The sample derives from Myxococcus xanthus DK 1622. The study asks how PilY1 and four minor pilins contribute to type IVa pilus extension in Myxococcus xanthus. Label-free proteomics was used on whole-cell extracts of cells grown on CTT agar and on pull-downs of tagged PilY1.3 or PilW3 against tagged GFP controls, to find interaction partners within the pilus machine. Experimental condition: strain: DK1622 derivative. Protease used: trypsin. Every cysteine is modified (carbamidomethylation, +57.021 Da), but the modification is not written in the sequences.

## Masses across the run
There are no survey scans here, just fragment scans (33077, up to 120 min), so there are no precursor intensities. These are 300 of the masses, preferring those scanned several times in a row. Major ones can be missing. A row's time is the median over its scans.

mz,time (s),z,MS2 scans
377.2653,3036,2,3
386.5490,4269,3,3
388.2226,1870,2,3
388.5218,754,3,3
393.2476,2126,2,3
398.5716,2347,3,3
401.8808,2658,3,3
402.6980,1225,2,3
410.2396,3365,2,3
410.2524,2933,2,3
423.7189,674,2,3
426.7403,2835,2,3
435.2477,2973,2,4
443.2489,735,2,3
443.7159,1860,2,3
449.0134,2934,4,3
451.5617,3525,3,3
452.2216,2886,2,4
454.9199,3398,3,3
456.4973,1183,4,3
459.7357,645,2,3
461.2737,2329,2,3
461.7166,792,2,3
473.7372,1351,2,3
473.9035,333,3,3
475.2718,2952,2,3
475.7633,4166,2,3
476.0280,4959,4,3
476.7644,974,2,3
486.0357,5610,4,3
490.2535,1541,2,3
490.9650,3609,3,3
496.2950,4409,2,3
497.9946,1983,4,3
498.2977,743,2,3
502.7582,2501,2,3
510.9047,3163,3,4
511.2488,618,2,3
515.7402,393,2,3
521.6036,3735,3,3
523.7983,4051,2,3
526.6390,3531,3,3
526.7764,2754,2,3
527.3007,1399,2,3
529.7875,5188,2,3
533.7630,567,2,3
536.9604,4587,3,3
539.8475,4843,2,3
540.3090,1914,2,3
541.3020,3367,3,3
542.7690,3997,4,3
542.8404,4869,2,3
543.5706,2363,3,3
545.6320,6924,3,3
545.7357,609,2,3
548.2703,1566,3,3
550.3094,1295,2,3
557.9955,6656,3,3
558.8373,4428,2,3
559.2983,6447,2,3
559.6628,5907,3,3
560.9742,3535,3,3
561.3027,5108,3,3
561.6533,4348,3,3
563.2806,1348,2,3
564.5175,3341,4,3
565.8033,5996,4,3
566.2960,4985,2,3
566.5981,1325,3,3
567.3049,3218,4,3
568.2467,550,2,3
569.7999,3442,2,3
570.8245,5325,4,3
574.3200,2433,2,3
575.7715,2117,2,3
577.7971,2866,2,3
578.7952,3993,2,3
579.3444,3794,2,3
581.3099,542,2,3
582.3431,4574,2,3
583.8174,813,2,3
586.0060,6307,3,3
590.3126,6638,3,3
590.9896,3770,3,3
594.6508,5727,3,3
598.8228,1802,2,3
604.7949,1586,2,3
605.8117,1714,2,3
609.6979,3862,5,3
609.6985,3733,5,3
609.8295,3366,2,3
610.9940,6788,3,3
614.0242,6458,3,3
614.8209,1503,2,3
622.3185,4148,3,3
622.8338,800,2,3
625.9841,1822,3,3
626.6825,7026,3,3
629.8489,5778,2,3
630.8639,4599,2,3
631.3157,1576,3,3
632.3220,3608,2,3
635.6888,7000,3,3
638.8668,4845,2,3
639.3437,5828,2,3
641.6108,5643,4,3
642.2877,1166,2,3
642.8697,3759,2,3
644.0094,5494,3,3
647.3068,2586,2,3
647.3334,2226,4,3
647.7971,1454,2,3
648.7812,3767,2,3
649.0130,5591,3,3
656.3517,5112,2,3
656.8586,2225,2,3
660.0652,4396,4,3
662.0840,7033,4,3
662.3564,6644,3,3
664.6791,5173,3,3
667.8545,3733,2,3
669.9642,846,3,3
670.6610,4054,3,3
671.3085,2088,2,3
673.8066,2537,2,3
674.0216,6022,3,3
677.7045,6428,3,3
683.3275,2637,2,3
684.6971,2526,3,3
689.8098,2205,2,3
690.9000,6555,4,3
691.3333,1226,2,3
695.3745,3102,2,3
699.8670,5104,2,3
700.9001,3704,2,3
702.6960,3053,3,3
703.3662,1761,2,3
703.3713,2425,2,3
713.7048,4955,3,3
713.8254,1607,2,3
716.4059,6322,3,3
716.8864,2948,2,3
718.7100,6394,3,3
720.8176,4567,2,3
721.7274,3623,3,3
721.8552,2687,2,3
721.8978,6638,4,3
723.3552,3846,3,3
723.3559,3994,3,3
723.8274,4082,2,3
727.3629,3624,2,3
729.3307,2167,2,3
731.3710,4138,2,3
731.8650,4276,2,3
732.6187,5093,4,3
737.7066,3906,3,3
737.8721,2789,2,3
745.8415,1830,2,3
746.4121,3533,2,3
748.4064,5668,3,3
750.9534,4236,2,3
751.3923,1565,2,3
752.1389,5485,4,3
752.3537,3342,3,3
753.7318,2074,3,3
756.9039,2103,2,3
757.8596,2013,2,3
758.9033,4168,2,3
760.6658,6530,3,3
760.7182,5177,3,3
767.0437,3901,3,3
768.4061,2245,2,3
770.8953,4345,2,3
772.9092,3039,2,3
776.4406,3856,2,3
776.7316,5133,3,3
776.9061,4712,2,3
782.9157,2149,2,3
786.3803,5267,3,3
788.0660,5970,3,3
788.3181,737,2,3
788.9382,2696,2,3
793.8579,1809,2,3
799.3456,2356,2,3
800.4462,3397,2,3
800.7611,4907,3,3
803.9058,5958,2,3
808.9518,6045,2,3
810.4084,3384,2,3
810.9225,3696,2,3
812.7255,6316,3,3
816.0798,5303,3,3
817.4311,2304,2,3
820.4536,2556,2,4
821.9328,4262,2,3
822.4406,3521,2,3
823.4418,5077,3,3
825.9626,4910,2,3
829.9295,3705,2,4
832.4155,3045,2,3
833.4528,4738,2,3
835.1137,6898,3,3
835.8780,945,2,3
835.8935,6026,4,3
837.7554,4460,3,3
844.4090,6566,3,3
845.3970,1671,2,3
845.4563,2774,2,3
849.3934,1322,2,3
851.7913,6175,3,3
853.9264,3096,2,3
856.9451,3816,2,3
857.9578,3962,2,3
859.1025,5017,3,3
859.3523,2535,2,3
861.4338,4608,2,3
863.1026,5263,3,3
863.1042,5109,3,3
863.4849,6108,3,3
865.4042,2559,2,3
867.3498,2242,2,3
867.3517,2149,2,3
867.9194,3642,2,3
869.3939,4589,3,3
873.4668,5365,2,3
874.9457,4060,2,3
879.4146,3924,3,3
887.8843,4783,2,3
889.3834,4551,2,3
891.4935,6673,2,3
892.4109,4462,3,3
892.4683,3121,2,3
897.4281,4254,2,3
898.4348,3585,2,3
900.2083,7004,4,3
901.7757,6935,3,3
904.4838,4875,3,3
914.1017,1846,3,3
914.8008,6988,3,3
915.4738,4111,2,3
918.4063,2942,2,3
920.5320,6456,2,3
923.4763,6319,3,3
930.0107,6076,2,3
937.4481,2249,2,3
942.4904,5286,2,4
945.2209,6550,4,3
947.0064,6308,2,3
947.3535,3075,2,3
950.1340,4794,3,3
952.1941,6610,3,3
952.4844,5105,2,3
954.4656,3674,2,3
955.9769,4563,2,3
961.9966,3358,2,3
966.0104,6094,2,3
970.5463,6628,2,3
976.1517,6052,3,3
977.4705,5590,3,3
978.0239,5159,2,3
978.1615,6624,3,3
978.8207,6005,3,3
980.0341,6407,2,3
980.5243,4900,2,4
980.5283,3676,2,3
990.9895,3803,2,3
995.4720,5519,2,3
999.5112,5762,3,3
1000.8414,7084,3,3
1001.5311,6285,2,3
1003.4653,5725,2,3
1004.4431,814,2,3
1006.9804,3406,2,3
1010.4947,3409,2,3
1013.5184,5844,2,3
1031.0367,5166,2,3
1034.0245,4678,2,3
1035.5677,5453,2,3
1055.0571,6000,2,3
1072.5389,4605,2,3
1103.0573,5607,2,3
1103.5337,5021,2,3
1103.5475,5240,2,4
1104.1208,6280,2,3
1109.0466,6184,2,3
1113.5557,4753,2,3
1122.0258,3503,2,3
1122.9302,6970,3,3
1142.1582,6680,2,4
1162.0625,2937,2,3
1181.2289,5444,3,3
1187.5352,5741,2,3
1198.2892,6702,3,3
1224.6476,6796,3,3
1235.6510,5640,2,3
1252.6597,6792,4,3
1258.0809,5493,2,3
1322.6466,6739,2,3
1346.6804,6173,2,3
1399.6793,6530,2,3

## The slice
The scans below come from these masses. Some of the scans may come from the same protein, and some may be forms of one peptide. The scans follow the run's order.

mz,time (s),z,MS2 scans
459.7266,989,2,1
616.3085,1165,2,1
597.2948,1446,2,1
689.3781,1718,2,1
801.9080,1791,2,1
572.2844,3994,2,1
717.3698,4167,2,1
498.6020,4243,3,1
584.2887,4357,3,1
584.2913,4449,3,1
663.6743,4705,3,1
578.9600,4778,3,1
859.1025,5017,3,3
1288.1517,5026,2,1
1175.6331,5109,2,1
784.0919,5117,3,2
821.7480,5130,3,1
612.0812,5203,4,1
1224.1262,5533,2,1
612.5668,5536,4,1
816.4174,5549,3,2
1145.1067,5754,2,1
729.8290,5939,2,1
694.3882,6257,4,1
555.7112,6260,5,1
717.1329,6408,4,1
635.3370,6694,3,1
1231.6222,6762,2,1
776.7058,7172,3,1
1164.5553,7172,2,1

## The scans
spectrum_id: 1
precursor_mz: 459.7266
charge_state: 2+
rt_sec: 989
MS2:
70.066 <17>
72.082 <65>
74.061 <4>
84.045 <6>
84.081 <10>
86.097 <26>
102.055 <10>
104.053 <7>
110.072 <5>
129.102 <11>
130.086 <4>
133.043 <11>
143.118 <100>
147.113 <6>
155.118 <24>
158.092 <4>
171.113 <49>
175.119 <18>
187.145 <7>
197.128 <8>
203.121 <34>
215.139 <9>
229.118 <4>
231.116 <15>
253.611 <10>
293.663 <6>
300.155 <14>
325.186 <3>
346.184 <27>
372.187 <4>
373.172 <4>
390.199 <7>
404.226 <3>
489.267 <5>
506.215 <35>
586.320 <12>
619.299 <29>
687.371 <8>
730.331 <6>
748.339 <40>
Peak labels: 175.119 y_1; 346.184 y_4; 506.215 y_5; 253.611 y_5++; 619.299 y_6; 748.339 y_7; 171.113 b_2; 300.155 b_3; 158.092 y_1-NH3; 730.331 y_7-H2O; 143.118 a_2; 229.118 int VE; 72.082 V immonium; 84.045 E-H2O immonium; 86.097 L/I immonium; 102.055 E immonium; 133.043 C(cam) immonium
Candidate sequences:
#1 AVELCGGGR 0.99

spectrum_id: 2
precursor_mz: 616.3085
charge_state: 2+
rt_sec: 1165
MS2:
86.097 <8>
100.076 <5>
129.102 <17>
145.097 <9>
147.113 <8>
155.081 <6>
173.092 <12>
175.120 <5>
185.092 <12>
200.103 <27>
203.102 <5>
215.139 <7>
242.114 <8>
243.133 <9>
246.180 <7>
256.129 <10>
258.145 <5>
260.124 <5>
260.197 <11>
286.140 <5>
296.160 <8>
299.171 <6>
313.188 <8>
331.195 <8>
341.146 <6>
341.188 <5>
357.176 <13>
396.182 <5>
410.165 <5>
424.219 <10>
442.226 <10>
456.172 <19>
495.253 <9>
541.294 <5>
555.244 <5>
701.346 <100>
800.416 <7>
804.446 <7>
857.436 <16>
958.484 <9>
Peak labels: 147.113 y_1; 246.180 y_2; 701.346 y_7; 800.416 y_8; 857.436 y_9; 958.484 y_10; 173.092 b_2; 129.102 y_1-H2O; 155.081 b_2-H2O; 256.129 b_3-H2O; 357.176 b_4-H2O; 145.097 a_2; 185.092 int TT-H2O; 203.102 int TT; 242.114 int TTG-H2O; 258.145 int TGV; 260.124 int TTG; 341.146 int PGGE; 456.172 int PGGED; 555.244 int PGGEDV
Candidate sequences:
#1 ATTTGVPGGEDVK 0.90

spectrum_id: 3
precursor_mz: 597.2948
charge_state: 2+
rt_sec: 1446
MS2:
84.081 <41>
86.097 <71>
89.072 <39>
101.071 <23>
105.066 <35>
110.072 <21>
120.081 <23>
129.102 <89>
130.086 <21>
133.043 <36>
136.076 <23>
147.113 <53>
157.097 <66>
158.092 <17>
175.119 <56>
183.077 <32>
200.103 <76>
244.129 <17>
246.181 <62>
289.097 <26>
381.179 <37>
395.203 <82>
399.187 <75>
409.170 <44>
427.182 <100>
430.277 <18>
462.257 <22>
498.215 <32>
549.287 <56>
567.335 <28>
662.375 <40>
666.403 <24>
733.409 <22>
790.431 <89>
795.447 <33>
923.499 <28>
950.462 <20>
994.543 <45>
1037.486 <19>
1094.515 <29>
Peak labels: 147.113 y_1; 246.181 y_2; 462.257 y_4; 549.287 y_5; 662.375 y_6; 733.409 y_7; 790.431 y_8; 950.462 y_9; 1037.486 y_10; 1094.515 y_11; 157.097 b_2; 244.129 b_3; 130.086 y_1-NH3; 129.102 a_2; 289.097 int CGA; 84.081 K-NH3 immonium; 86.097 L/I immonium; 133.043 C(cam) immonium
Candidate sequences:
#1 VGSCGALSTDVK 0.99

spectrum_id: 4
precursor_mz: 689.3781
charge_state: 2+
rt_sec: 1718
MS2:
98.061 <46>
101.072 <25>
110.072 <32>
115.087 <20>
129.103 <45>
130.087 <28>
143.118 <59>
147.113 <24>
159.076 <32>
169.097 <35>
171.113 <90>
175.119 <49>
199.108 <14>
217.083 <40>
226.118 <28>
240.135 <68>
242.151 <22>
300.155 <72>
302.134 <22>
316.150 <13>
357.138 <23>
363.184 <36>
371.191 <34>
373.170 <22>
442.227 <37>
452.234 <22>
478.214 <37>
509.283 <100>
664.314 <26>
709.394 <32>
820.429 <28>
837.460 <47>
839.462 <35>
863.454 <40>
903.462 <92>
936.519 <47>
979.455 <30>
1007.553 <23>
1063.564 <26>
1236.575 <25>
Peak labels: 147.113 y_1; 509.283 y_5; 709.394 y_7; 837.460 y_8; 936.519 y_9; 1007.553 y_10; 171.113 b_2; 300.155 b_3; 371.191 b_4; 442.227 b_5; 129.103 y_1-H2O; 130.087 y_1-NH3; 820.429 y_8-NH3; 143.118 a_2; 242.151 int AAV; 101.072 Q immonium; 110.072 H immonium
Candidate sequences:
#1 AVEAAVQSLPGHAK 0.99

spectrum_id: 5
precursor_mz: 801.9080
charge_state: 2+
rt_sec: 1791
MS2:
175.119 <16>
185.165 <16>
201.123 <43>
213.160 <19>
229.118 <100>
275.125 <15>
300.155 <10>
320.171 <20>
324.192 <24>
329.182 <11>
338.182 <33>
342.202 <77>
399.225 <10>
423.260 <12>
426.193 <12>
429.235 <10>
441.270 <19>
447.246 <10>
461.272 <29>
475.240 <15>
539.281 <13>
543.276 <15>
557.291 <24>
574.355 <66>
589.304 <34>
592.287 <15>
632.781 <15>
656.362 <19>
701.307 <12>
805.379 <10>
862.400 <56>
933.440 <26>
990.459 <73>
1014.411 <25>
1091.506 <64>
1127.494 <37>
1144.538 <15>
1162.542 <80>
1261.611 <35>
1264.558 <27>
Peak labels: 175.119 y_1; 589.304 y_5; 805.379 y_7; 862.400 y_8; 933.440 y_9; 990.459 y_10; 1091.506 y_11; 1162.542 y_12; 1261.611 y_13; 229.118 b_2; 342.202 b_3; 441.270 b_4; 1144.538 y_12-H2O; 324.192 b_3-H2O; 423.260 b_4-H2O; 201.123 a_2; 185.165 int VI-CO; 213.160 int VI; 329.182 int VATG
Candidate sequences:
#1 EVIVATGAGTDSNVNR 0.99

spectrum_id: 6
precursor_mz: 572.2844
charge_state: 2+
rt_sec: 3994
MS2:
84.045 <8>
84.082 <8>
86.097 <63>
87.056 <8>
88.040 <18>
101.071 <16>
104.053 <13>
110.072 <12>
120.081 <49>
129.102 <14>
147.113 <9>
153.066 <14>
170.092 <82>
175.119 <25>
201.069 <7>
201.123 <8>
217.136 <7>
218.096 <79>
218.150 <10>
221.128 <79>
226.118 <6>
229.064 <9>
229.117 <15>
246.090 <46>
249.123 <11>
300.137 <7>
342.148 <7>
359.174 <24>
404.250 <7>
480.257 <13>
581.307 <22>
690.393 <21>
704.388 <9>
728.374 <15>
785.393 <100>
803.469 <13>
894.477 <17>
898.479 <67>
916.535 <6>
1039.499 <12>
Peak labels: 175.119 y_1; 480.257 y_4; 581.307 y_5; 728.374 y_6; 785.393 y_7; 898.479 y_8; 246.090 b_2; 359.174 b_3; 229.064 b_2-NH3; 342.148 b_3-NH3; 87.056 a_1; 218.096 a_2; 221.128 int FT-CO; 249.123 int FT; 86.097 L/I immonium; 104.053 M immonium; 120.081 F immonium
Candidate sequences:
#1 NMLGFTGTFR 0.99

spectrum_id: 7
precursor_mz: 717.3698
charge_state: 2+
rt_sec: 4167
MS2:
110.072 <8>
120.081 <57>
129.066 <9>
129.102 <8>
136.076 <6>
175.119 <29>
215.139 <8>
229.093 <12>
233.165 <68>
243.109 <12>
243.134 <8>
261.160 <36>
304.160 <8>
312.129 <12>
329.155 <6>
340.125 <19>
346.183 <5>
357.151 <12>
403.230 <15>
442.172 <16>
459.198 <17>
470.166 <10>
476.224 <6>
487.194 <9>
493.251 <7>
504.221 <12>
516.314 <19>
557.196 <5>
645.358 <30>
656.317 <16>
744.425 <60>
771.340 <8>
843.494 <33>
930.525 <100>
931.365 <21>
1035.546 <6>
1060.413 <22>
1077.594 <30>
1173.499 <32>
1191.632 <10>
Peak labels: 175.119 y_1; 304.160 y_2; 403.230 y_3; 516.314 y_4; 645.358 y_5; 744.425 y_6; 843.494 y_7; 930.525 y_8; 1077.594 y_9; 1191.632 y_10; 129.066 b_2; 243.109 b_3; 357.151 b_4; 504.221 b_5; 340.125 b_4-NH3; 487.194 b_5-NH3; 329.155 a_4; 476.224 a_5; 215.139 int EI-CO; 229.093 int NN; 243.134 int EI; 120.081 F immonium
Candidate sequences:
#1 AGNNFSVVEIVER 0.99

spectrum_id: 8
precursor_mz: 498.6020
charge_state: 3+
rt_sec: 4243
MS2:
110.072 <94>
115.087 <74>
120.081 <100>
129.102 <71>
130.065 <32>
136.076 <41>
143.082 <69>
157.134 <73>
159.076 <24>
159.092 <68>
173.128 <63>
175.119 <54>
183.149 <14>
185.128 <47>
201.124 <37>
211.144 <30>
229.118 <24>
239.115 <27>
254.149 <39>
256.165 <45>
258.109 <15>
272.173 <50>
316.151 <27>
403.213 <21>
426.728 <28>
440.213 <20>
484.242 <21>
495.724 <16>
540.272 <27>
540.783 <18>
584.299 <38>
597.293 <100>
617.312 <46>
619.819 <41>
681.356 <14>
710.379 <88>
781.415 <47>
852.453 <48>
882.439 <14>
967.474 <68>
Peak labels: 175.119 y_1; 272.173 y_2; 403.213 y_3; 540.272 y_4; 597.293 y_5; 710.379 y_6; 781.415 y_7; 852.453 y_8; 426.728 y_8++; 967.474 y_9; 484.242 y_9++; 540.783 y_10++; 584.299 y_11++; 619.819 y_12++; 143.082 b_2; 256.165 b_3; 115.087 a_2; 157.134 int AL-CO; 159.076 int AS; 173.128 int SL-CO; 185.128 int AL; 201.124 int SL; 229.118 int LD; 258.109 int DAA; 316.151 int SLD; 110.072 H immonium
Candidate sequences:
#1 AALASLDAALGHMPR 0.99

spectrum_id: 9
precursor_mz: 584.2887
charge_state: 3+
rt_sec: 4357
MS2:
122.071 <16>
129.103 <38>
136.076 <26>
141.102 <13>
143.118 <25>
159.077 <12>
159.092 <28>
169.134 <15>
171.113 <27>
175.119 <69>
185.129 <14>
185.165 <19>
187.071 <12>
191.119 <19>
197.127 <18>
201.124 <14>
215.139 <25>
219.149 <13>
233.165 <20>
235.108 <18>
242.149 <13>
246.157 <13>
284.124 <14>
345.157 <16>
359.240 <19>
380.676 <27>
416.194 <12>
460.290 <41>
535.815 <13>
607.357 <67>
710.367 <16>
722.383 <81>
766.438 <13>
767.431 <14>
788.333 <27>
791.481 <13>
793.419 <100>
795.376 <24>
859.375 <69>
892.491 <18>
Peak labels: 175.119 y_1; 246.157 y_2; 359.240 y_3; 460.290 y_4; 607.357 y_5; 722.383 y_6; 793.419 y_7; 892.491 y_8; 788.333 b_7; 859.375 b_8; 197.127 b_2-CH4SO; 795.376 b_8-CH4SO; 143.118 int AV-CO; 159.077 int AD-CO; 171.113 int AV; 185.129 int LA; 187.071 int AD; 215.139 int TL; 242.149 int AAV
Candidate sequences:
#1 LM(ox)GHDFAAVADFTLAR 0.99

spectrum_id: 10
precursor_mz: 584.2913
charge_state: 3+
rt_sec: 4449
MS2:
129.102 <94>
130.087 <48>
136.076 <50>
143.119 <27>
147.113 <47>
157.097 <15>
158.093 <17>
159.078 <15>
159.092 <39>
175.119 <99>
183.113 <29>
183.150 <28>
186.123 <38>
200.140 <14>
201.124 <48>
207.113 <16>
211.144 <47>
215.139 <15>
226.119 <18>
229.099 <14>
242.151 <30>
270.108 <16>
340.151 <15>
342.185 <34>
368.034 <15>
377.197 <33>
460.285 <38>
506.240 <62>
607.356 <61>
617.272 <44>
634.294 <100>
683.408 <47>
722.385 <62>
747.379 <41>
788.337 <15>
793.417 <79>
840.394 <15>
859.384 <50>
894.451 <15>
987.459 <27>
The same precursor as scan 9, but 2 min later. Shared peaks include scan 9's b_7, b_8, y_1, y_4, y_5, y_6 and y_7.
Peak labels: 175.119 y_1; 460.285 y_4; 607.356 y_5; 722.385 y_6; 793.417 y_7; 788.337 b_7; 859.384 b_8; 158.093 y_1-NH3; 894.451 b_9-CH4SO; 506.240 b_10-H2O++; 242.151 int AAV
Candidate sequences:
#1 LM(ox)GHDFAAVADFTLAR 0.90

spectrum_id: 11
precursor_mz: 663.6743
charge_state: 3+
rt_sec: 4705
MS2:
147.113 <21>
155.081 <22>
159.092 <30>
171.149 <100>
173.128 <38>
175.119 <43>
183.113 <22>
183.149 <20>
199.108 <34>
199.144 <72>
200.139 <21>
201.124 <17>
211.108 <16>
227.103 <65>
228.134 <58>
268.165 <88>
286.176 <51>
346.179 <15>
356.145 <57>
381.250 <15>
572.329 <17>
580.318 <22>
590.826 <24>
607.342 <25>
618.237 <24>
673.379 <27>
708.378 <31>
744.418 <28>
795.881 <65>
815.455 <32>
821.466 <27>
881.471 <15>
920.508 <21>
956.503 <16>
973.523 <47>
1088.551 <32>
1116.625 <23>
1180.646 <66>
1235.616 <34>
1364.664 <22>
Peak labels: 175.119 y_1; 572.329 y_4; 673.379 y_5; 744.418 y_6; 815.455 y_7; 973.523 y_9; 1088.551 y_10; 1235.616 y_11; 1364.664 y_12; 795.881 y_14++; 199.144 b_2; 286.176 b_3; 956.503 y_9-NH3; 268.165 b_3-H2O; 381.250 b_4-H2O; 607.342 b_6-H2O; 171.149 a_2; 173.128 int SI-CO; 183.113 int SI-H2O; 199.108 int PE-CO; 201.124 int SI; 227.103 int PE; 356.145 int PEE; 618.237 int PEEFD
Candidate sequences:
#1 VVSIPEEFDGTAATFHIR 0.99

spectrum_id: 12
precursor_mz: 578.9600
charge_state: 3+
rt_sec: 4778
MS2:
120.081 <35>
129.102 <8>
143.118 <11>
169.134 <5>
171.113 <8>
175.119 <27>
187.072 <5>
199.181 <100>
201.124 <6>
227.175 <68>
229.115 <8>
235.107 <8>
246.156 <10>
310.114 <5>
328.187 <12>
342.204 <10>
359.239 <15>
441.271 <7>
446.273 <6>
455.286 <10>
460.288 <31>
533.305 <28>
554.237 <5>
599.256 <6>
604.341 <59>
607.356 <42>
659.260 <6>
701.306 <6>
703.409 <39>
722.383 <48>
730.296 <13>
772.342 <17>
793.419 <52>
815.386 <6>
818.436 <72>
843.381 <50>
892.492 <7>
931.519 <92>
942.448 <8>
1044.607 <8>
Relative to scan 9, the neutral mass is about 15.99 Da lighter. Recurring here: that scan's y_1, y_2, y_3, y_4, y_5, y_6, y_7 and y_8. Moved by the same mass: scan 9's b_7 to 772.342, b_8 to 843.381.
Peak labels: 175.119 y_1; 246.156 y_2; 359.239 y_3; 460.288 y_4; 607.356 y_5; 722.383 y_6; 793.419 y_7; 892.492 y_8; 554.237 b_5; 701.306 b_6; 772.342 b_7; 843.381 b_8; 942.448 b_9; 815.386 a_8; 310.114 int GHD; 120.081 F immonium
Candidate sequences:
#1 LMGHDFAAVADFTLAR 0.99

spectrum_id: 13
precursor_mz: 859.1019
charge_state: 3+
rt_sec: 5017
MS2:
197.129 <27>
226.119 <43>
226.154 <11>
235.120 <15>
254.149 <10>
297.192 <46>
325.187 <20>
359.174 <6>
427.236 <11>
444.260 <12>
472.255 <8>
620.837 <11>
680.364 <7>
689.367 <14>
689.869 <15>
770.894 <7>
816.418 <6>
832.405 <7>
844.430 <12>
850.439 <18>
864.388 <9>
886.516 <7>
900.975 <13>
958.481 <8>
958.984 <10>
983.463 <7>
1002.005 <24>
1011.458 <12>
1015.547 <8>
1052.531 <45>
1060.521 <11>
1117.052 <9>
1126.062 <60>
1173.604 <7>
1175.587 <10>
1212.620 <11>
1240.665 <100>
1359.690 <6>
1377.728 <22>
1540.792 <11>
Peak labels: 886.516 y_8; 1015.547 y_9; 1240.665 y_11; 620.837 y_11++; 1377.728 y_12; 689.367 y_12++; 1540.792 y_13; 770.894 y_13++; 844.430 y_14++; 900.975 y_15++; 958.481 y_16++; 1002.005 y_17++; 1052.531 y_18++; 1126.062 y_19++; 1175.587 y_20++; 816.418 y_21+++; 226.119 b_3; 325.187 b_4; 472.255 b_5; 680.364 y_12-H2O++; 1117.052 y_19-H2O++; 297.192 a_4; 444.260 a_5; 197.129 int PV; 235.120 int HP; 254.149 int GPV; 689.869 y_12++ iso1; 958.984 y_16++ iso1
Candidate sequences:
#1 AGPVFTSDLFYHPQEQLNATLAR 0.99

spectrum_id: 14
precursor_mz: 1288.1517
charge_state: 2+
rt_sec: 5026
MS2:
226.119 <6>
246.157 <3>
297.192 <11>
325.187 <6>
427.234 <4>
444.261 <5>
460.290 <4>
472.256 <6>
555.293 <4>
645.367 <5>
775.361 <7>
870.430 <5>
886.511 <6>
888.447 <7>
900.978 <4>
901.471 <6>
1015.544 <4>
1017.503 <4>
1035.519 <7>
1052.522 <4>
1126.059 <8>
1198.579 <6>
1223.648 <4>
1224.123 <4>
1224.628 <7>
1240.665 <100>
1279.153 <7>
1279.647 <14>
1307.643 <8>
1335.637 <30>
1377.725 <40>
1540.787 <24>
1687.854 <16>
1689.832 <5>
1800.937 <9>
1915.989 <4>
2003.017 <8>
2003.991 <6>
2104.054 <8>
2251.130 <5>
Same neutral mass as scan 13, at another charge and at about the same time. Recurring here: that scan's y_8, y_9, y_11, y_12, y_13, y_15++, y_18++ and y_19++.
Peak labels: 246.157 y_2; 460.290 y_4; 645.367 y_6; 886.511 y_8; 1015.544 y_9; 1240.665 y_11; 1377.725 y_12; 1540.787 y_13; 1687.854 y_14; 1800.937 y_15; 900.978 y_15++; 1915.989 y_16; 2003.017 y_17; 2104.054 y_18; 1052.522 y_18++; 2251.130 y_19; 1126.059 y_19++; 1224.123 y_21++; 226.119 b_3; 325.187 b_4; 472.256 b_5; 775.361 b_8; 888.447 b_9; 1035.519 b_10; 1198.579 b_11; 1335.637 b_12; 1223.648 y_11-NH3; 555.293 b_6-H2O; 870.430 b_9-H2O; 1017.503 b_10-H2O; 297.192 a_4; 444.261 a_5; 1307.643 a_12; 1279.153 precursor-H2O++; 1279.647 precursor-NH3++; 901.471 y_15++ iso1; 1224.628 y_21++ iso1
Candidate sequences:
#1 AGPVFTSDLFYHPQEQLNATLAR 0.99

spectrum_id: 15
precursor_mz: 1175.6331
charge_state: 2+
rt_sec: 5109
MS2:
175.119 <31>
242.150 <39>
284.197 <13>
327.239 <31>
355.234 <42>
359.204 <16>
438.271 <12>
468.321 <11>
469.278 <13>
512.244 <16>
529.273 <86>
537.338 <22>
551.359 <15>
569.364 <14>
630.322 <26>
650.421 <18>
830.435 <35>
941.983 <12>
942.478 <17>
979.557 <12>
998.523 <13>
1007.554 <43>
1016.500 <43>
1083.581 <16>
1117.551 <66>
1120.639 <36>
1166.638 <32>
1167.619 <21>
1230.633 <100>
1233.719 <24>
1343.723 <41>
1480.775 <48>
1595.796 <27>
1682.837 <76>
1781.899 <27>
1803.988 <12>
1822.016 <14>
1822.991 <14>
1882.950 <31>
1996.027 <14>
Peak labels: 175.119 y_1; 529.273 y_4; 630.322 y_5; 830.435 y_7; 1016.500 y_9; 1117.551 y_10; 1230.633 y_11; 1343.723 y_12; 1480.775 y_13; 1595.796 y_14; 1682.837 y_15; 1781.899 y_16; 1882.950 y_17; 941.983 y_17++; 1996.027 y_18; 998.523 y_18++; 1083.581 y_20++; 242.150 b_3; 355.234 b_4; 468.321 b_5; 569.364 b_6; 1007.554 b_10; 1120.639 b_11; 1233.719 b_12; 512.244 y_4-NH3; 551.359 b_6-H2O; 650.421 b_7-H2O; 1803.988 b_18-H2O; 327.239 a_4; 979.557 a_10; 1166.638 precursor-H2O++; 284.197 int LGL; 942.478 y_17++ iso1
Candidate sequences:
#1 ALGLLTVSDHIITGESLTPQER 0.99

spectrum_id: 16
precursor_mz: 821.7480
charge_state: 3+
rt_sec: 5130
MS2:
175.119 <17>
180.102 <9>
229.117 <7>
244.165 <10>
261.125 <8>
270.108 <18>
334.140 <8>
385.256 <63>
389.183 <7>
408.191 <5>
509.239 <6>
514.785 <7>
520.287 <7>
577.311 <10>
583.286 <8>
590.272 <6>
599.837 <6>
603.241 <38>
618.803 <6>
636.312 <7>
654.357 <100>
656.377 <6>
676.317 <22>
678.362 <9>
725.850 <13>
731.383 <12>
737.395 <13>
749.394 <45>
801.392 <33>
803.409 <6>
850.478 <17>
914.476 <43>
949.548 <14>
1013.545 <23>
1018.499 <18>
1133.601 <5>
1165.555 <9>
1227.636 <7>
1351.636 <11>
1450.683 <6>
Peak labels: 175.119 y_1; 385.256 y_3; 654.357 y_6; 801.392 y_7; 914.476 y_8; 1013.545 y_9; 1227.636 y_11; 520.287 b_5; 678.362 b_7; 749.394 b_8; 1018.499 b_11; 1165.555 b_12; 583.286 b_12++; 618.803 b_13++; 1351.636 b_14; 676.317 b_14++; 1450.683 b_15; 725.850 b_15++; 737.395 y_7-CH4SO; 850.478 y_8-CH4SO; 949.548 y_9-CH4SO; 731.383 b_8-H2O; 261.125 int LM(ox); 270.108 int PGD; 334.140 int DFA; 577.311 int PHISAA; 603.241 int PGDFAD
Candidate sequences:
#1 ATPHISAAPGDFADVVLM(ox)PGDPLR 0.99

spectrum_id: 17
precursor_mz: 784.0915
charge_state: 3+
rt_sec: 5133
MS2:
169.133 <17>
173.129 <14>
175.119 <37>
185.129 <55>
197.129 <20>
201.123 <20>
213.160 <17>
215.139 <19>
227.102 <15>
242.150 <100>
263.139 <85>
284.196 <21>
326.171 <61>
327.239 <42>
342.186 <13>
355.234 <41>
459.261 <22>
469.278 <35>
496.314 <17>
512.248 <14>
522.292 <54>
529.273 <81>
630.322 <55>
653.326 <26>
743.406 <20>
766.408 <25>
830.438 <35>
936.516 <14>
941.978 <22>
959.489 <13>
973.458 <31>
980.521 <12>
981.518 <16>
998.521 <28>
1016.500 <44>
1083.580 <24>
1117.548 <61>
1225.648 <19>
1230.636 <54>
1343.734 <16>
The same neutral mass as scan 15, at another charge and at about the same time. The peaks in common include scan 15's y_5, y_7, y_9, y_10, y_11, y_17++, y_18++ and y_20++.
Peak labels: 175.119 y_1; 529.273 y_4; 630.322 y_5; 743.406 y_6; 830.438 y_7; 1016.500 y_9; 1117.548 y_10; 1230.636 y_11; 941.978 y_17++; 998.521 y_18++; 1083.580 y_20++; 185.129 b_2; 242.150 b_3; 355.234 b_4; 512.248 y_4-NH3; 327.239 a_4; 173.129 int TV-CO; 197.129 int LT-H2O; 201.123 int TV; 215.139 int LT; 284.196 int LGL
Candidate sequences:
#1 ALGLLTVSDHIITGESLTPQER 0.99

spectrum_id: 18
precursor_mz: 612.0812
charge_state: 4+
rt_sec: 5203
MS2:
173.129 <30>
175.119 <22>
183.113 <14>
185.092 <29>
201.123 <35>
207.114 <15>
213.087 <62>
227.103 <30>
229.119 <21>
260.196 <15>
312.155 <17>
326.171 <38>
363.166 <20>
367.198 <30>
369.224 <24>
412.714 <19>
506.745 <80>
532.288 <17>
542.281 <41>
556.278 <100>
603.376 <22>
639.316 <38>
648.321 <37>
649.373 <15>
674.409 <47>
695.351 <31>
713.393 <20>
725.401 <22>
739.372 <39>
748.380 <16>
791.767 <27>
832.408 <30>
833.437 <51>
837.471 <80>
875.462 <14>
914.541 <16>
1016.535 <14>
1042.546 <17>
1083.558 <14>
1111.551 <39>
Peak labels: 260.196 y_2; 603.376 y_5; 674.409 y_6; 837.471 y_7; 412.714 b_8++; 506.745 b_10++; 1111.551 b_11; 556.278 b_11++; 648.321 b_13++; 748.380 b_15++; 639.316 b_13-H2O++; 739.372 b_15-H2O++; 1083.558 a_11; 173.129 int SI-CO; 183.113 int SI-H2O; 185.092 int PS; 201.123 int SI
Candidate sequences:
#1 RVSVMGHGMGVPSISIYATELIK 0.90

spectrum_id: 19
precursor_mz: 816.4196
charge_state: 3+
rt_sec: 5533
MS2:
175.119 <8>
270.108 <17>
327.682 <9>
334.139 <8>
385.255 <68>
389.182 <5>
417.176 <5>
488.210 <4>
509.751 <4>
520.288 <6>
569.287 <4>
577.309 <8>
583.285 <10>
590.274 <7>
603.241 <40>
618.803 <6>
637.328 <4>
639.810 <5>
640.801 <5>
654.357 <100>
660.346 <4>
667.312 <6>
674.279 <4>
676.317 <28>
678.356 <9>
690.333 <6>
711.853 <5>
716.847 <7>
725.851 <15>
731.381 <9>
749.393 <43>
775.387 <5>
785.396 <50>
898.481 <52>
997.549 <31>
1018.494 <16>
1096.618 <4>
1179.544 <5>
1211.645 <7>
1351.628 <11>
Relative to scan 16, this peptide measures about 15.99 Da lighter. Recurring here: that scan's b_12++, b_13++, b_14, b_14++, b_15++, y_1, y_3 and y_6. Shifted by that mass: scan 16's y_7 to 785.396, y_8 to 898.481, y_9 to 997.549, y_11 to 1211.645.
Peak labels: 175.119 y_1; 385.255 y_3; 654.357 y_6; 327.682 y_6++; 785.396 y_7; 898.481 y_8; 997.549 y_9; 1096.618 y_10; 1211.645 y_11; 520.288 b_5; 678.356 b_7; 749.393 b_8; 1018.494 b_11; 509.751 b_11++; 583.285 b_12++; 618.803 b_13++; 1351.628 b_14; 676.317 b_14++; 725.851 b_15++; 775.387 b_16++; 637.328 y_6-NH3; 660.346 b_7-H2O; 731.381 b_8-H2O; 667.312 b_14-H2O++; 716.847 b_15-H2O++; 270.108 int PGD; 334.139 int DFA; 417.176 int PGDF; 488.210 int PGDFA; 577.309 int PHISAA; 603.241 int PGDFAD
Candidate sequences:
#1 ATPHISAAPGDFADVVLMPGDPLR 0.99

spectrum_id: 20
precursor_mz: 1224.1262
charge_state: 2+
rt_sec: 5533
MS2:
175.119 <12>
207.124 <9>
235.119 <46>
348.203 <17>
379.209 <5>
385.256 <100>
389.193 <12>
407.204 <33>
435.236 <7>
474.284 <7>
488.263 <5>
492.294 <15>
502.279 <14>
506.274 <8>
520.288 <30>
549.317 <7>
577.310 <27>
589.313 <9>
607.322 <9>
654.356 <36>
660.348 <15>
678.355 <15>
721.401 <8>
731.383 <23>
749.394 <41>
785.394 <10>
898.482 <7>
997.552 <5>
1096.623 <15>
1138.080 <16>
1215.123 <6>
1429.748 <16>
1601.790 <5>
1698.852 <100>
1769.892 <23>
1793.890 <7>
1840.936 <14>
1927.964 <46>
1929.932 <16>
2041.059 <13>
The same neutral mass as scan 19, in a different charge state and at about the same time. Recurring here: scan 19's b_8, y_1, y_3, y_6, y_7, y_8, y_9 and y_10.
Peak labels: 175.119 y_1; 385.256 y_3; 654.356 y_6; 785.394 y_7; 898.482 y_8; 997.552 y_9; 1096.623 y_10; 1429.748 y_13; 1601.790 y_15; 1698.852 y_16; 1769.892 y_17; 1840.936 y_18; 1927.964 y_19; 2041.059 y_20; 1138.080 y_22++; 407.204 b_4; 520.288 b_5; 607.322 b_6; 678.355 b_7; 749.394 b_8; 1793.890 b_18; 389.193 b_4-H2O; 502.279 b_5-H2O; 589.313 b_6-H2O; 660.348 b_7-H2O; 731.383 b_8-H2O; 379.209 a_4; 492.294 a_5; 721.401 a_8; 1215.123 precursor-H2O++; 207.124 int PH-CO; 235.119 int PH; 348.203 int PHI; 435.236 int PHIS; 506.274 int PHISA; 577.310 int PHISAA
Candidate sequences:
#1 ATPHISAAPGDFADVVLMPGDPLR 0.99

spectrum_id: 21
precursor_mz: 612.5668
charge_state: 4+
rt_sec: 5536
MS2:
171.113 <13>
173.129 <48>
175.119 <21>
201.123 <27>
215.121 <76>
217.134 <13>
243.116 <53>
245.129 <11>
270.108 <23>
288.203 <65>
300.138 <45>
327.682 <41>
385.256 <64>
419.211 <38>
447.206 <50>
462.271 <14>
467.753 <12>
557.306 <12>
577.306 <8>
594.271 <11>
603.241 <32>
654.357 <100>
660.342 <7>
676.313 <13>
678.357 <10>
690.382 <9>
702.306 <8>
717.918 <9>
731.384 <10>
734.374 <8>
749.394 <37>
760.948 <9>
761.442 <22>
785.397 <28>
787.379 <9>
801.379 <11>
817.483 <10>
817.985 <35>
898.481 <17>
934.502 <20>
The same neutral mass as scan 20, in a different charge state and at about the same time. Recurring here: scan 20's b_7, b_8, y_1, y_3, y_6, y_7 and y_8.
Peak labels: 175.119 y_1; 288.203 y_2; 385.256 y_3; 557.306 y_5; 654.357 y_6; 327.682 y_6++; 785.397 y_7; 898.481 y_8; 678.357 b_7; 749.394 b_8; 676.313 b_14++; 660.342 b_7-H2O; 731.384 b_8-H2O; 173.129 int IS-CO; 201.123 int IS; 270.108 int PGD; 577.306 int PHISAA; 603.241 int PGDFAD
Candidate sequences:
#1 ATPHISAAPGDFADVVLMPGDPLR 0.90

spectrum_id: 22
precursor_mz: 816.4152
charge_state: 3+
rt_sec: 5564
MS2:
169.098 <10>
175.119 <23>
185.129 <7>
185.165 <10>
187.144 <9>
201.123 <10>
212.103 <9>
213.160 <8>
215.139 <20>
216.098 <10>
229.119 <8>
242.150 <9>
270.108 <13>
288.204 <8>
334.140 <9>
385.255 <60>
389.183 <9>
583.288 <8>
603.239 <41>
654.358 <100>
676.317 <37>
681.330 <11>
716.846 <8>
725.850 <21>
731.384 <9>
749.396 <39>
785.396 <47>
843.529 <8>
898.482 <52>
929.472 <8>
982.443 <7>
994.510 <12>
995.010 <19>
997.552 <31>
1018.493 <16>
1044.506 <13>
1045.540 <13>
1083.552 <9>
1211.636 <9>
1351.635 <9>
Same precursor as scan 19. Shared peaks include scan 19's b_15++, y_1, y_3, y_6, y_7, y_8, y_9 and y_11.
Peak labels: 175.119 y_1; 288.204 y_2; 385.255 y_3; 654.358 y_6; 785.396 y_7; 898.482 y_8; 997.552 y_9; 1211.636 y_11; 749.396 b_8; 1018.493 b_11; 583.288 b_12++; 1351.635 b_14; 676.317 b_14++; 725.850 b_15++; 731.384 b_8-H2O; 716.846 b_15-H2O++; 242.150 a_3; 169.098 int AP; 185.165 int VL-CO; 201.123 int IS; 213.160 int VL; 270.108 int PGD; 334.140 int DFA; 603.239 int PGDFAD
Candidate sequences:
#1 ATPHISAAPGDFADVVLMPGDPLR 0.99

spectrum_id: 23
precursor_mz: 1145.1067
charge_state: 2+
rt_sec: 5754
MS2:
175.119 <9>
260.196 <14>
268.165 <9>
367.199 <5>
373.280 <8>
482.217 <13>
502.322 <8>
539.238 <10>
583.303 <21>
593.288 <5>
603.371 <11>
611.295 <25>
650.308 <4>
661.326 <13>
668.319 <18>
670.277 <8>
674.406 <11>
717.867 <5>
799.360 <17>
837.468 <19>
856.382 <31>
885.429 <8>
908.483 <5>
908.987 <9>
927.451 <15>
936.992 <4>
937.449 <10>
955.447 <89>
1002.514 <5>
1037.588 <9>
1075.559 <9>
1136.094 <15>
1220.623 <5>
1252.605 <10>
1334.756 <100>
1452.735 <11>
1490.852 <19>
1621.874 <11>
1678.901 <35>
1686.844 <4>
Against scan 18, this peptide measures about 156.10 Da lighter. Recurring here: that scan's y_2, y_5, y_6 and y_7. Moved by the same mass: scan 18's b_11 to 955.447 (b_10 here).
Peak labels: 260.196 y_2; 373.280 y_3; 502.322 y_4; 603.371 y_5; 674.406 y_6; 837.468 y_7; 1037.588 y_9; 1334.756 y_12; 1490.852 y_14; 1621.874 y_15; 1678.901 y_16; 908.483 y_17++; 936.992 y_18++; 1002.514 y_19++; 611.295 b_6; 668.319 b_7; 799.360 b_8; 856.382 b_9; 955.447 b_10; 1252.605 b_13; 1452.735 b_15; 1686.844 b_17; 268.165 b_3-H2O; 593.288 b_6-H2O; 650.308 b_7-H2O; 661.326 b_14-H2O++; 717.867 b_15-H2O++; 885.429 b_18-H2O++; 583.303 a_6; 927.451 a_10; 1136.094 precursor-H2O++; 908.987 y_17++ iso1
Candidate sequences:
#1 VSVMGHGMGVPSISIYATELIK 0.99

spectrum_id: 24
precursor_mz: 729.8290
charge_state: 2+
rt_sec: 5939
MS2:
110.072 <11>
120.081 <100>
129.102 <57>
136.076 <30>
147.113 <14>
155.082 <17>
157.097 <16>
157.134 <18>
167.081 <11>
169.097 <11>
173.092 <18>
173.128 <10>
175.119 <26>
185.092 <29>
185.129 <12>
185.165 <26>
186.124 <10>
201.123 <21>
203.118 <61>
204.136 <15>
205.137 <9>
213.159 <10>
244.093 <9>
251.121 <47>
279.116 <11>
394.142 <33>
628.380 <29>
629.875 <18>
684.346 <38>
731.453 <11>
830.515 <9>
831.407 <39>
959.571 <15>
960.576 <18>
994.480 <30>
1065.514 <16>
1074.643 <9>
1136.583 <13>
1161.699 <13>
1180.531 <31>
Peak labels: 175.119 y_1; 684.346 y_6; 831.407 y_7; 994.480 y_8; 1065.514 y_9; 1180.531 y_10; 279.116 b_2; 394.142 b_3; 251.121 a_2; 120.081 F immonium; 136.076 Y immonium
Candidate sequences:
#1 FMDAYFGTFFGR 0.99

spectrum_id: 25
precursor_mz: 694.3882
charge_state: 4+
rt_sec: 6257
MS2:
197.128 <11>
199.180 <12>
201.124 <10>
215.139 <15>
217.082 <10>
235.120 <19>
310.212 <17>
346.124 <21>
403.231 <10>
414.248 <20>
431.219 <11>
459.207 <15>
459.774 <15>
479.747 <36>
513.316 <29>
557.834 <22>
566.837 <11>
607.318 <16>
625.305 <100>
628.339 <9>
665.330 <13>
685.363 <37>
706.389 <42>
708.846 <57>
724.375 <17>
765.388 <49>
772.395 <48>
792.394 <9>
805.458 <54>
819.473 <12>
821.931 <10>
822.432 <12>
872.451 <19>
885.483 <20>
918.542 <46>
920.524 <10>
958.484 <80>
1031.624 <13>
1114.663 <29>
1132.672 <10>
Peak labels: 625.305 y_5; 724.375 y_6; 431.219 y_7++; 958.484 y_8; 479.747 y_8++; 665.330 y_11++; 708.846 y_12++; 765.388 y_13++; 821.931 y_14++; 872.451 y_15++; 607.318 b_5; 706.389 b_6; 805.458 b_7; 403.231 b_7++; 918.542 b_8; 459.774 b_8++; 1031.624 b_9; 1132.672 b_10; 566.837 b_10++; 1114.663 b_10-H2O; 557.834 b_10-H2O++; 197.128 int VP; 201.124 int LS; 215.139 int LT; 217.082 int SE; 235.120 int PH; 346.124 int SEE; 459.207 int LSEE; 822.432 y_14++ iso1
Candidate sequences:
#1 VLHEQVVLLTILSEELPHVPHSER 0.99
Probably mixed in: SVVEGAGAVGLAALLSGDVPAAR, charge 3, m/z 694.05; its peaks: 414.248 y_4; 513.316 y_5; 628.339 y_6; 685.363 y_7; 772.395 y_8; 885.483 y_9

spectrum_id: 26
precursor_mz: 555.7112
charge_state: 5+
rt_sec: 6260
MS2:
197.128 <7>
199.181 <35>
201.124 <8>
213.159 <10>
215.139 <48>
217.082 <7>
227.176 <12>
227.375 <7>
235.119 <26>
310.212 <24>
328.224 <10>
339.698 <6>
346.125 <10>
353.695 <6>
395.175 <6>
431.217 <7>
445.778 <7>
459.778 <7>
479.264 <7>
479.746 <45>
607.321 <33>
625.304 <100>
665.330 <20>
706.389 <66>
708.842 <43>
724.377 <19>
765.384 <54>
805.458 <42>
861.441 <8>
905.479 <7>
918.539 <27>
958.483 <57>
The same neutral mass as scan 25, at another charge and at about the same time. Recurring here: scan 25's y_5, y_6, y_7++, y_8, y_8++, y_11++, y_12++ and y_13++.
Peak labels: 625.304 y_5; 724.377 y_6; 861.441 y_7; 431.217 y_7++; 958.483 y_8; 479.746 y_8++; 665.330 y_11++; 708.842 y_12++; 765.384 y_13++; 213.159 b_2; 479.264 b_4; 607.321 b_5; 706.389 b_6; 353.695 b_6++; 805.458 b_7; 918.539 b_8; 459.778 b_8++; 197.128 int VP; 199.181 int LL-CO; 201.124 int LS; 215.139 int LT; 217.082 int SE; 227.176 int LL; 235.119 int PH; 310.212 int LLT-H2O; 328.224 int LLT; 346.125 int SEE
Candidate sequences:
#1 VLHEQVVLLTILSEELPHVPHSER 0.99

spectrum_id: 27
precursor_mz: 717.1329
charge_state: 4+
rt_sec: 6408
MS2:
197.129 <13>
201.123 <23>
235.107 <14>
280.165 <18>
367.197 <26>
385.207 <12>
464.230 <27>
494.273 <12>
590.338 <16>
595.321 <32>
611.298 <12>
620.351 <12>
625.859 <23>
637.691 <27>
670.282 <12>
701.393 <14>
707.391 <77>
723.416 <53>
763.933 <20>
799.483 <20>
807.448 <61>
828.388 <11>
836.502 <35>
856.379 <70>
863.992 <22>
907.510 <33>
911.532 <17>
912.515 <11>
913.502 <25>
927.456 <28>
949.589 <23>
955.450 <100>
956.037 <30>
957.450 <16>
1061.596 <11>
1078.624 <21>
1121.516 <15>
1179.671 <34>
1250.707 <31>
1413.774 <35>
Compared with scan 23, this peptide measures about 576.30 Da heavier. The peaks in common include scan 23's b_6, b_9 and b_10. Shifted by that mass: that scan's y_2 to 836.502 (y_7 here), y_3 to 949.589 (y_8 here), y_4 to 1078.624 (y_9 here), y_5 to 1179.671 (y_10 here), y_6 to 1250.707 (y_11 here).
Peak labels: 494.273 y_4; 595.321 y_5; 723.416 y_6; 836.502 y_7; 949.589 y_8; 1078.624 y_9; 1179.671 y_10; 590.338 y_10++; 1250.707 y_11; 625.859 y_11++; 1413.774 y_12; 707.391 y_12++; 763.933 y_13++; 807.448 y_14++; 863.992 y_15++; 907.510 y_16++; 956.037 y_17++; 637.691 y_17+++; 611.298 b_6; 856.379 b_9; 955.450 b_10; 1061.596 y_9-NH3; 1121.516 b_12-H2O; 828.388 a_9; 927.456 a_10; 197.129 int VP; 201.123 int SI; 235.107 int YA; 385.207 int PSIS
Candidate sequences:
#1 VSVMGHGMGVPSISIYATELIKTYGVR 0.99

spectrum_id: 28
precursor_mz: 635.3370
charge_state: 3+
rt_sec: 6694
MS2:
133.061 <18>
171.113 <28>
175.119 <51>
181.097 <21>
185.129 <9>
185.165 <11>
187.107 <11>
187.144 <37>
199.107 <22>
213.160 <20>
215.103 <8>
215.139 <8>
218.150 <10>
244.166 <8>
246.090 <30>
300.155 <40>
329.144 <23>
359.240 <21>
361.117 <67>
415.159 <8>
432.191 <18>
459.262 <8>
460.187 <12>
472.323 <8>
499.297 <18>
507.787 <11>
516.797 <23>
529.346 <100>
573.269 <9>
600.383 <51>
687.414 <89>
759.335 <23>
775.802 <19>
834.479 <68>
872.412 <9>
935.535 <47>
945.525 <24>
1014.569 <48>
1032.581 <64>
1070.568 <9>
Peak labels: 175.119 y_1; 359.240 y_3; 472.323 y_4; 529.346 y_5; 600.383 y_6; 687.414 y_7; 834.479 y_8; 935.535 y_9; 1032.581 y_10; 516.797 y_10++; 246.090 b_2; 361.117 b_3; 460.187 b_4; 573.269 b_5; 759.335 b_7; 872.412 b_8; 459.262 y_9-H2O++; 1014.569 y_10-H2O; 507.787 y_10-H2O++; 432.191 a_4; 171.113 int GL; 181.097 int PT-H2O; 185.129 int LA; 185.165 int VL-CO; 187.107 int DV-CO; 199.107 int PT; 213.160 int VL; 215.103 int DV; 300.155 int LAD; 329.144 int NDV
Candidate sequences:
#1 MNDVLADLPTFSAGLLAR 0.99

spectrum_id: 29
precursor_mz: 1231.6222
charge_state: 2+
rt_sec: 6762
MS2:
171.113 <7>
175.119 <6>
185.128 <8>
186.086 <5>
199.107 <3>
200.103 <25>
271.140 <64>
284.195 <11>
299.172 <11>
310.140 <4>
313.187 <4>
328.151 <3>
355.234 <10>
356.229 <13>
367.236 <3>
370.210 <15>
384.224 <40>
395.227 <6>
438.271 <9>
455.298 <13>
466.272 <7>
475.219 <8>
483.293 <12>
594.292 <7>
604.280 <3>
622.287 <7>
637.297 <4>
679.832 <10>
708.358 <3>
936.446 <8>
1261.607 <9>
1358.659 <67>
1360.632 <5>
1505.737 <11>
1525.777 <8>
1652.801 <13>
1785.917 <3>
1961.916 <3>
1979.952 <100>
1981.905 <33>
Peak labels: 175.119 y_1; 637.297 y_5; 936.446 y_8; 1261.607 y_11; 1358.659 y_12; 679.832 y_12++; 1505.737 y_13; 1652.801 y_14; 1979.952 y_17; 200.103 b_2; 271.140 b_3; 384.224 b_4; 483.293 b_5; 1961.916 y_17-H2O; 356.229 a_4; 455.298 a_5; 171.113 int LG; 185.128 int AL; 199.107 int PT; 284.195 int ALV; 310.140 int PTE-H2O; 313.187 int QAL; 328.151 int PTE; 475.219 int PTEF; 622.287 int PTEFF
Candidate sequences:
#1 AQALVPTEFFPPVELGEAEFDR 0.90

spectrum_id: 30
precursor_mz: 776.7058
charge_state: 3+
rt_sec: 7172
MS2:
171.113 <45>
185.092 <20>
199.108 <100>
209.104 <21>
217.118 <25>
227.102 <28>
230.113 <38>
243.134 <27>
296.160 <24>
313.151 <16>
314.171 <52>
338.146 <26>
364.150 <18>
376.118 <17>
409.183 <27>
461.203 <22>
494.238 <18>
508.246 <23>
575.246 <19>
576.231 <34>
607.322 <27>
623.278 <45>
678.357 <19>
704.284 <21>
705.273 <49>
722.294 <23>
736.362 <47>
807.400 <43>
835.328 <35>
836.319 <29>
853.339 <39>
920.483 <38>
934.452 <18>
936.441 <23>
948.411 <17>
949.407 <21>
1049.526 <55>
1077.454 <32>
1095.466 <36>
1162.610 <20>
Peak labels: 217.118 y_2; 314.171 y_3; 936.441 y_9; 1049.526 y_10; 230.113 b_2; 722.294 b_6; 853.339 b_7; 1095.466 b_9; 199.108 y_2-H2O; 296.160 y_3-H2O; 313.151 b_3-H2O; 461.203 b_4-NH3; 575.246 b_5-H2O; 576.231 b_5-NH3; 704.284 b_6-H2O; 705.273 b_6-NH3; 835.328 b_7-H2O; 836.319 b_7-NH3; 948.411 b_8-H2O; 1077.454 b_9-H2O; 934.452 b_17-H2O++; 171.113 int VA; 209.104 int AH; 227.102 int EP; 243.134 int IE; 338.146 int HAE; 364.150 int TFD; 376.118 int DEM; 409.183 int AHAE; 949.407 b_8-H2O iso1
Candidate sequences:
#1 QTTFDEMIELALDVAHAEPTP 0.90

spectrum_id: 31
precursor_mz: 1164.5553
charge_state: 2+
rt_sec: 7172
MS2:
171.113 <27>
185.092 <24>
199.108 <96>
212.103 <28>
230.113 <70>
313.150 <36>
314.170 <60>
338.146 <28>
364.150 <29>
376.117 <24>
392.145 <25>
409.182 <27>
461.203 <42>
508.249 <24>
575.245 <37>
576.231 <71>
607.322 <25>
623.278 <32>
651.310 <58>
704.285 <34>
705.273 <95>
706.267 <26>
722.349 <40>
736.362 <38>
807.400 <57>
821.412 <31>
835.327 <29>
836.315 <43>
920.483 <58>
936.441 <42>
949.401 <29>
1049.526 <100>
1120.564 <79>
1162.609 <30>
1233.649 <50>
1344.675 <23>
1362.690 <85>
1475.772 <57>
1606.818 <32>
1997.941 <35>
The same neutral mass as scan 30, at another charge and at about the same time. Shared peaks include that scan's b_2, y_3, y_9 and y_10.
Peak labels: 314.170 y_3; 651.310 y_6; 722.349 y_7; 821.412 y_8; 936.441 y_9; 1049.526 y_10; 1120.564 y_11; 1233.649 y_12; 1362.690 y_13; 1475.772 y_14; 1606.818 y_15; 1997.941 y_18; 230.113 b_2; 199.108 y_2-H2O; 1344.675 y_13-H2O; 212.103 b_2-H2O; 313.150 b_3-H2O; 461.203 b_4-NH3; 575.245 b_5-H2O; 576.231 b_5-NH3; 704.285 b_6-H2O; 705.273 b_6-NH3; 835.327 b_7-H2O; 836.315 b_7-NH3; 949.401 b_8-NH3; 171.113 int VA; 338.146 int HAE; 364.150 int TFD; 376.117 int DEM; 392.145 int FDE; 409.182 int AHAE
Candidate sequences:
#1 QTTFDEMIELALDVAHAEPTP 0.99

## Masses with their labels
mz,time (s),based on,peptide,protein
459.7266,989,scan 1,AVELCGGGR,TIGR02265 family protein (Q1D3M8)
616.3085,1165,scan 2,ATTTGVPGGEDVK,kup
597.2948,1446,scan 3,VGSCGALSTDVK,deoD
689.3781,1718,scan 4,AVEAAVQSLPGHAK,Tetratricopeptide repeat protein (Q1D3Y3)
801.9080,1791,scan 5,EVIVATGAGTDSNVNR,deoD
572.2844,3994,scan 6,NMLGFTGTFR,deoD
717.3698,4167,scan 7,AGNNFSVVEIVER,TIGR02265 family protein (Q1D3M8)
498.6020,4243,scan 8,AALASLDAALGHMPR,Tetratricopeptide repeat protein (Q1D3Y3)
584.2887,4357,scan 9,LM(ox)GHDFAAVADFTLAR,deoD
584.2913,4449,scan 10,LM(ox)GHDFAAVADFTLAR,deoD
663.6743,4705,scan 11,VVSIPEEFDGTAATFHIR,TIGR02265 family protein (Q1D3M8)
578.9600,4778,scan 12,LMGHDFAAVADFTLAR,deoD
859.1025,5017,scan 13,AGPVFTSDLFYHPQEQLNATLAR,deoD
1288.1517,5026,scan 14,AGPVFTSDLFYHPQEQLNATLAR,deoD
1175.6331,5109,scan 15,ALGLLTVSDHIITGESLTPQER,deoD
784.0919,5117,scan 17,ALGLLTVSDHIITGESLTPQER,deoD
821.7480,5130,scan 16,ATPHISAAPGDFADVVLM(ox)PGDPLR,deoD
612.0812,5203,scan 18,RVSVMGHGMGVPSISIYATELIK,deoD
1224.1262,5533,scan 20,ATPHISAAPGDFADVVLMPGDPLR,deoD
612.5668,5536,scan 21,ATPHISAAPGDFADVVLMPGDPLR,deoD
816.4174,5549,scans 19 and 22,ATPHISAAPGDFADVVLMPGDPLR,deoD
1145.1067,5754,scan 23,VSVMGHGMGVPSISIYATELIK,deoD
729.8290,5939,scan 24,FMDAYFGTFFGR,TIGR02265 family protein (Q1D3M8)
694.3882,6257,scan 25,VLHEQVVLLTILSEELPHVPHSER,kup
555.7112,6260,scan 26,VLHEQVVLLTILSEELPHVPHSER,kup
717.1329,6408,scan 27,VSVMGHGMGVPSISIYATELIKTYGVR,deoD
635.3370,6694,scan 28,MNDVLADLPTFSAGLLAR,TIGR02265 family protein (Q1D3M8)
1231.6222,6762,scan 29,AQALVPTEFFPPVELGEAEFDR,Tetratricopeptide repeat protein (Q1D3Y3)
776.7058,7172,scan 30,QTTFDEMIELALDVAHAEPTP,deoD
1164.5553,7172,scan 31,QTTFDEMIELALDVAHAEPTP,deoD

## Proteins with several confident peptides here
- Scans 1, 7, 11, 24 and 28: 5 peptides of TIGR02265 family protein (MXAN_4577, Q1D3M8). These scans cover residues 81-92, 116-128 and 137-181 of its 205 residues.
- Scans 2, 25 and 26: 2 peptides of Probable potassium transport system protein Kup (kup, Q1DFF8). These scans cover residues 15-27 and 531-554 of its 653 residues.
- Scans 3, 5, 6, 9, 10, 12, 13, 14, 15, 16, 17, 18, 19, 20, 21, 22, 23, 27, 30 and 31: 11 peptides of Purine nucleoside phosphorylase DeoD-type (deoD, Q1D9Z7). These scans cover residues 2-25, 45-54, 57-84, 89-100, 103-118, 121-136, 151-173 and 197-239 of its 239 residues.
- Scans 4, 8 and 29: 3 peptides of Tetratricopeptide repeat protein (MXAN_4469, Q1D3Y3). These scans cover residues 160-174 and 236-271 of its 372 residues.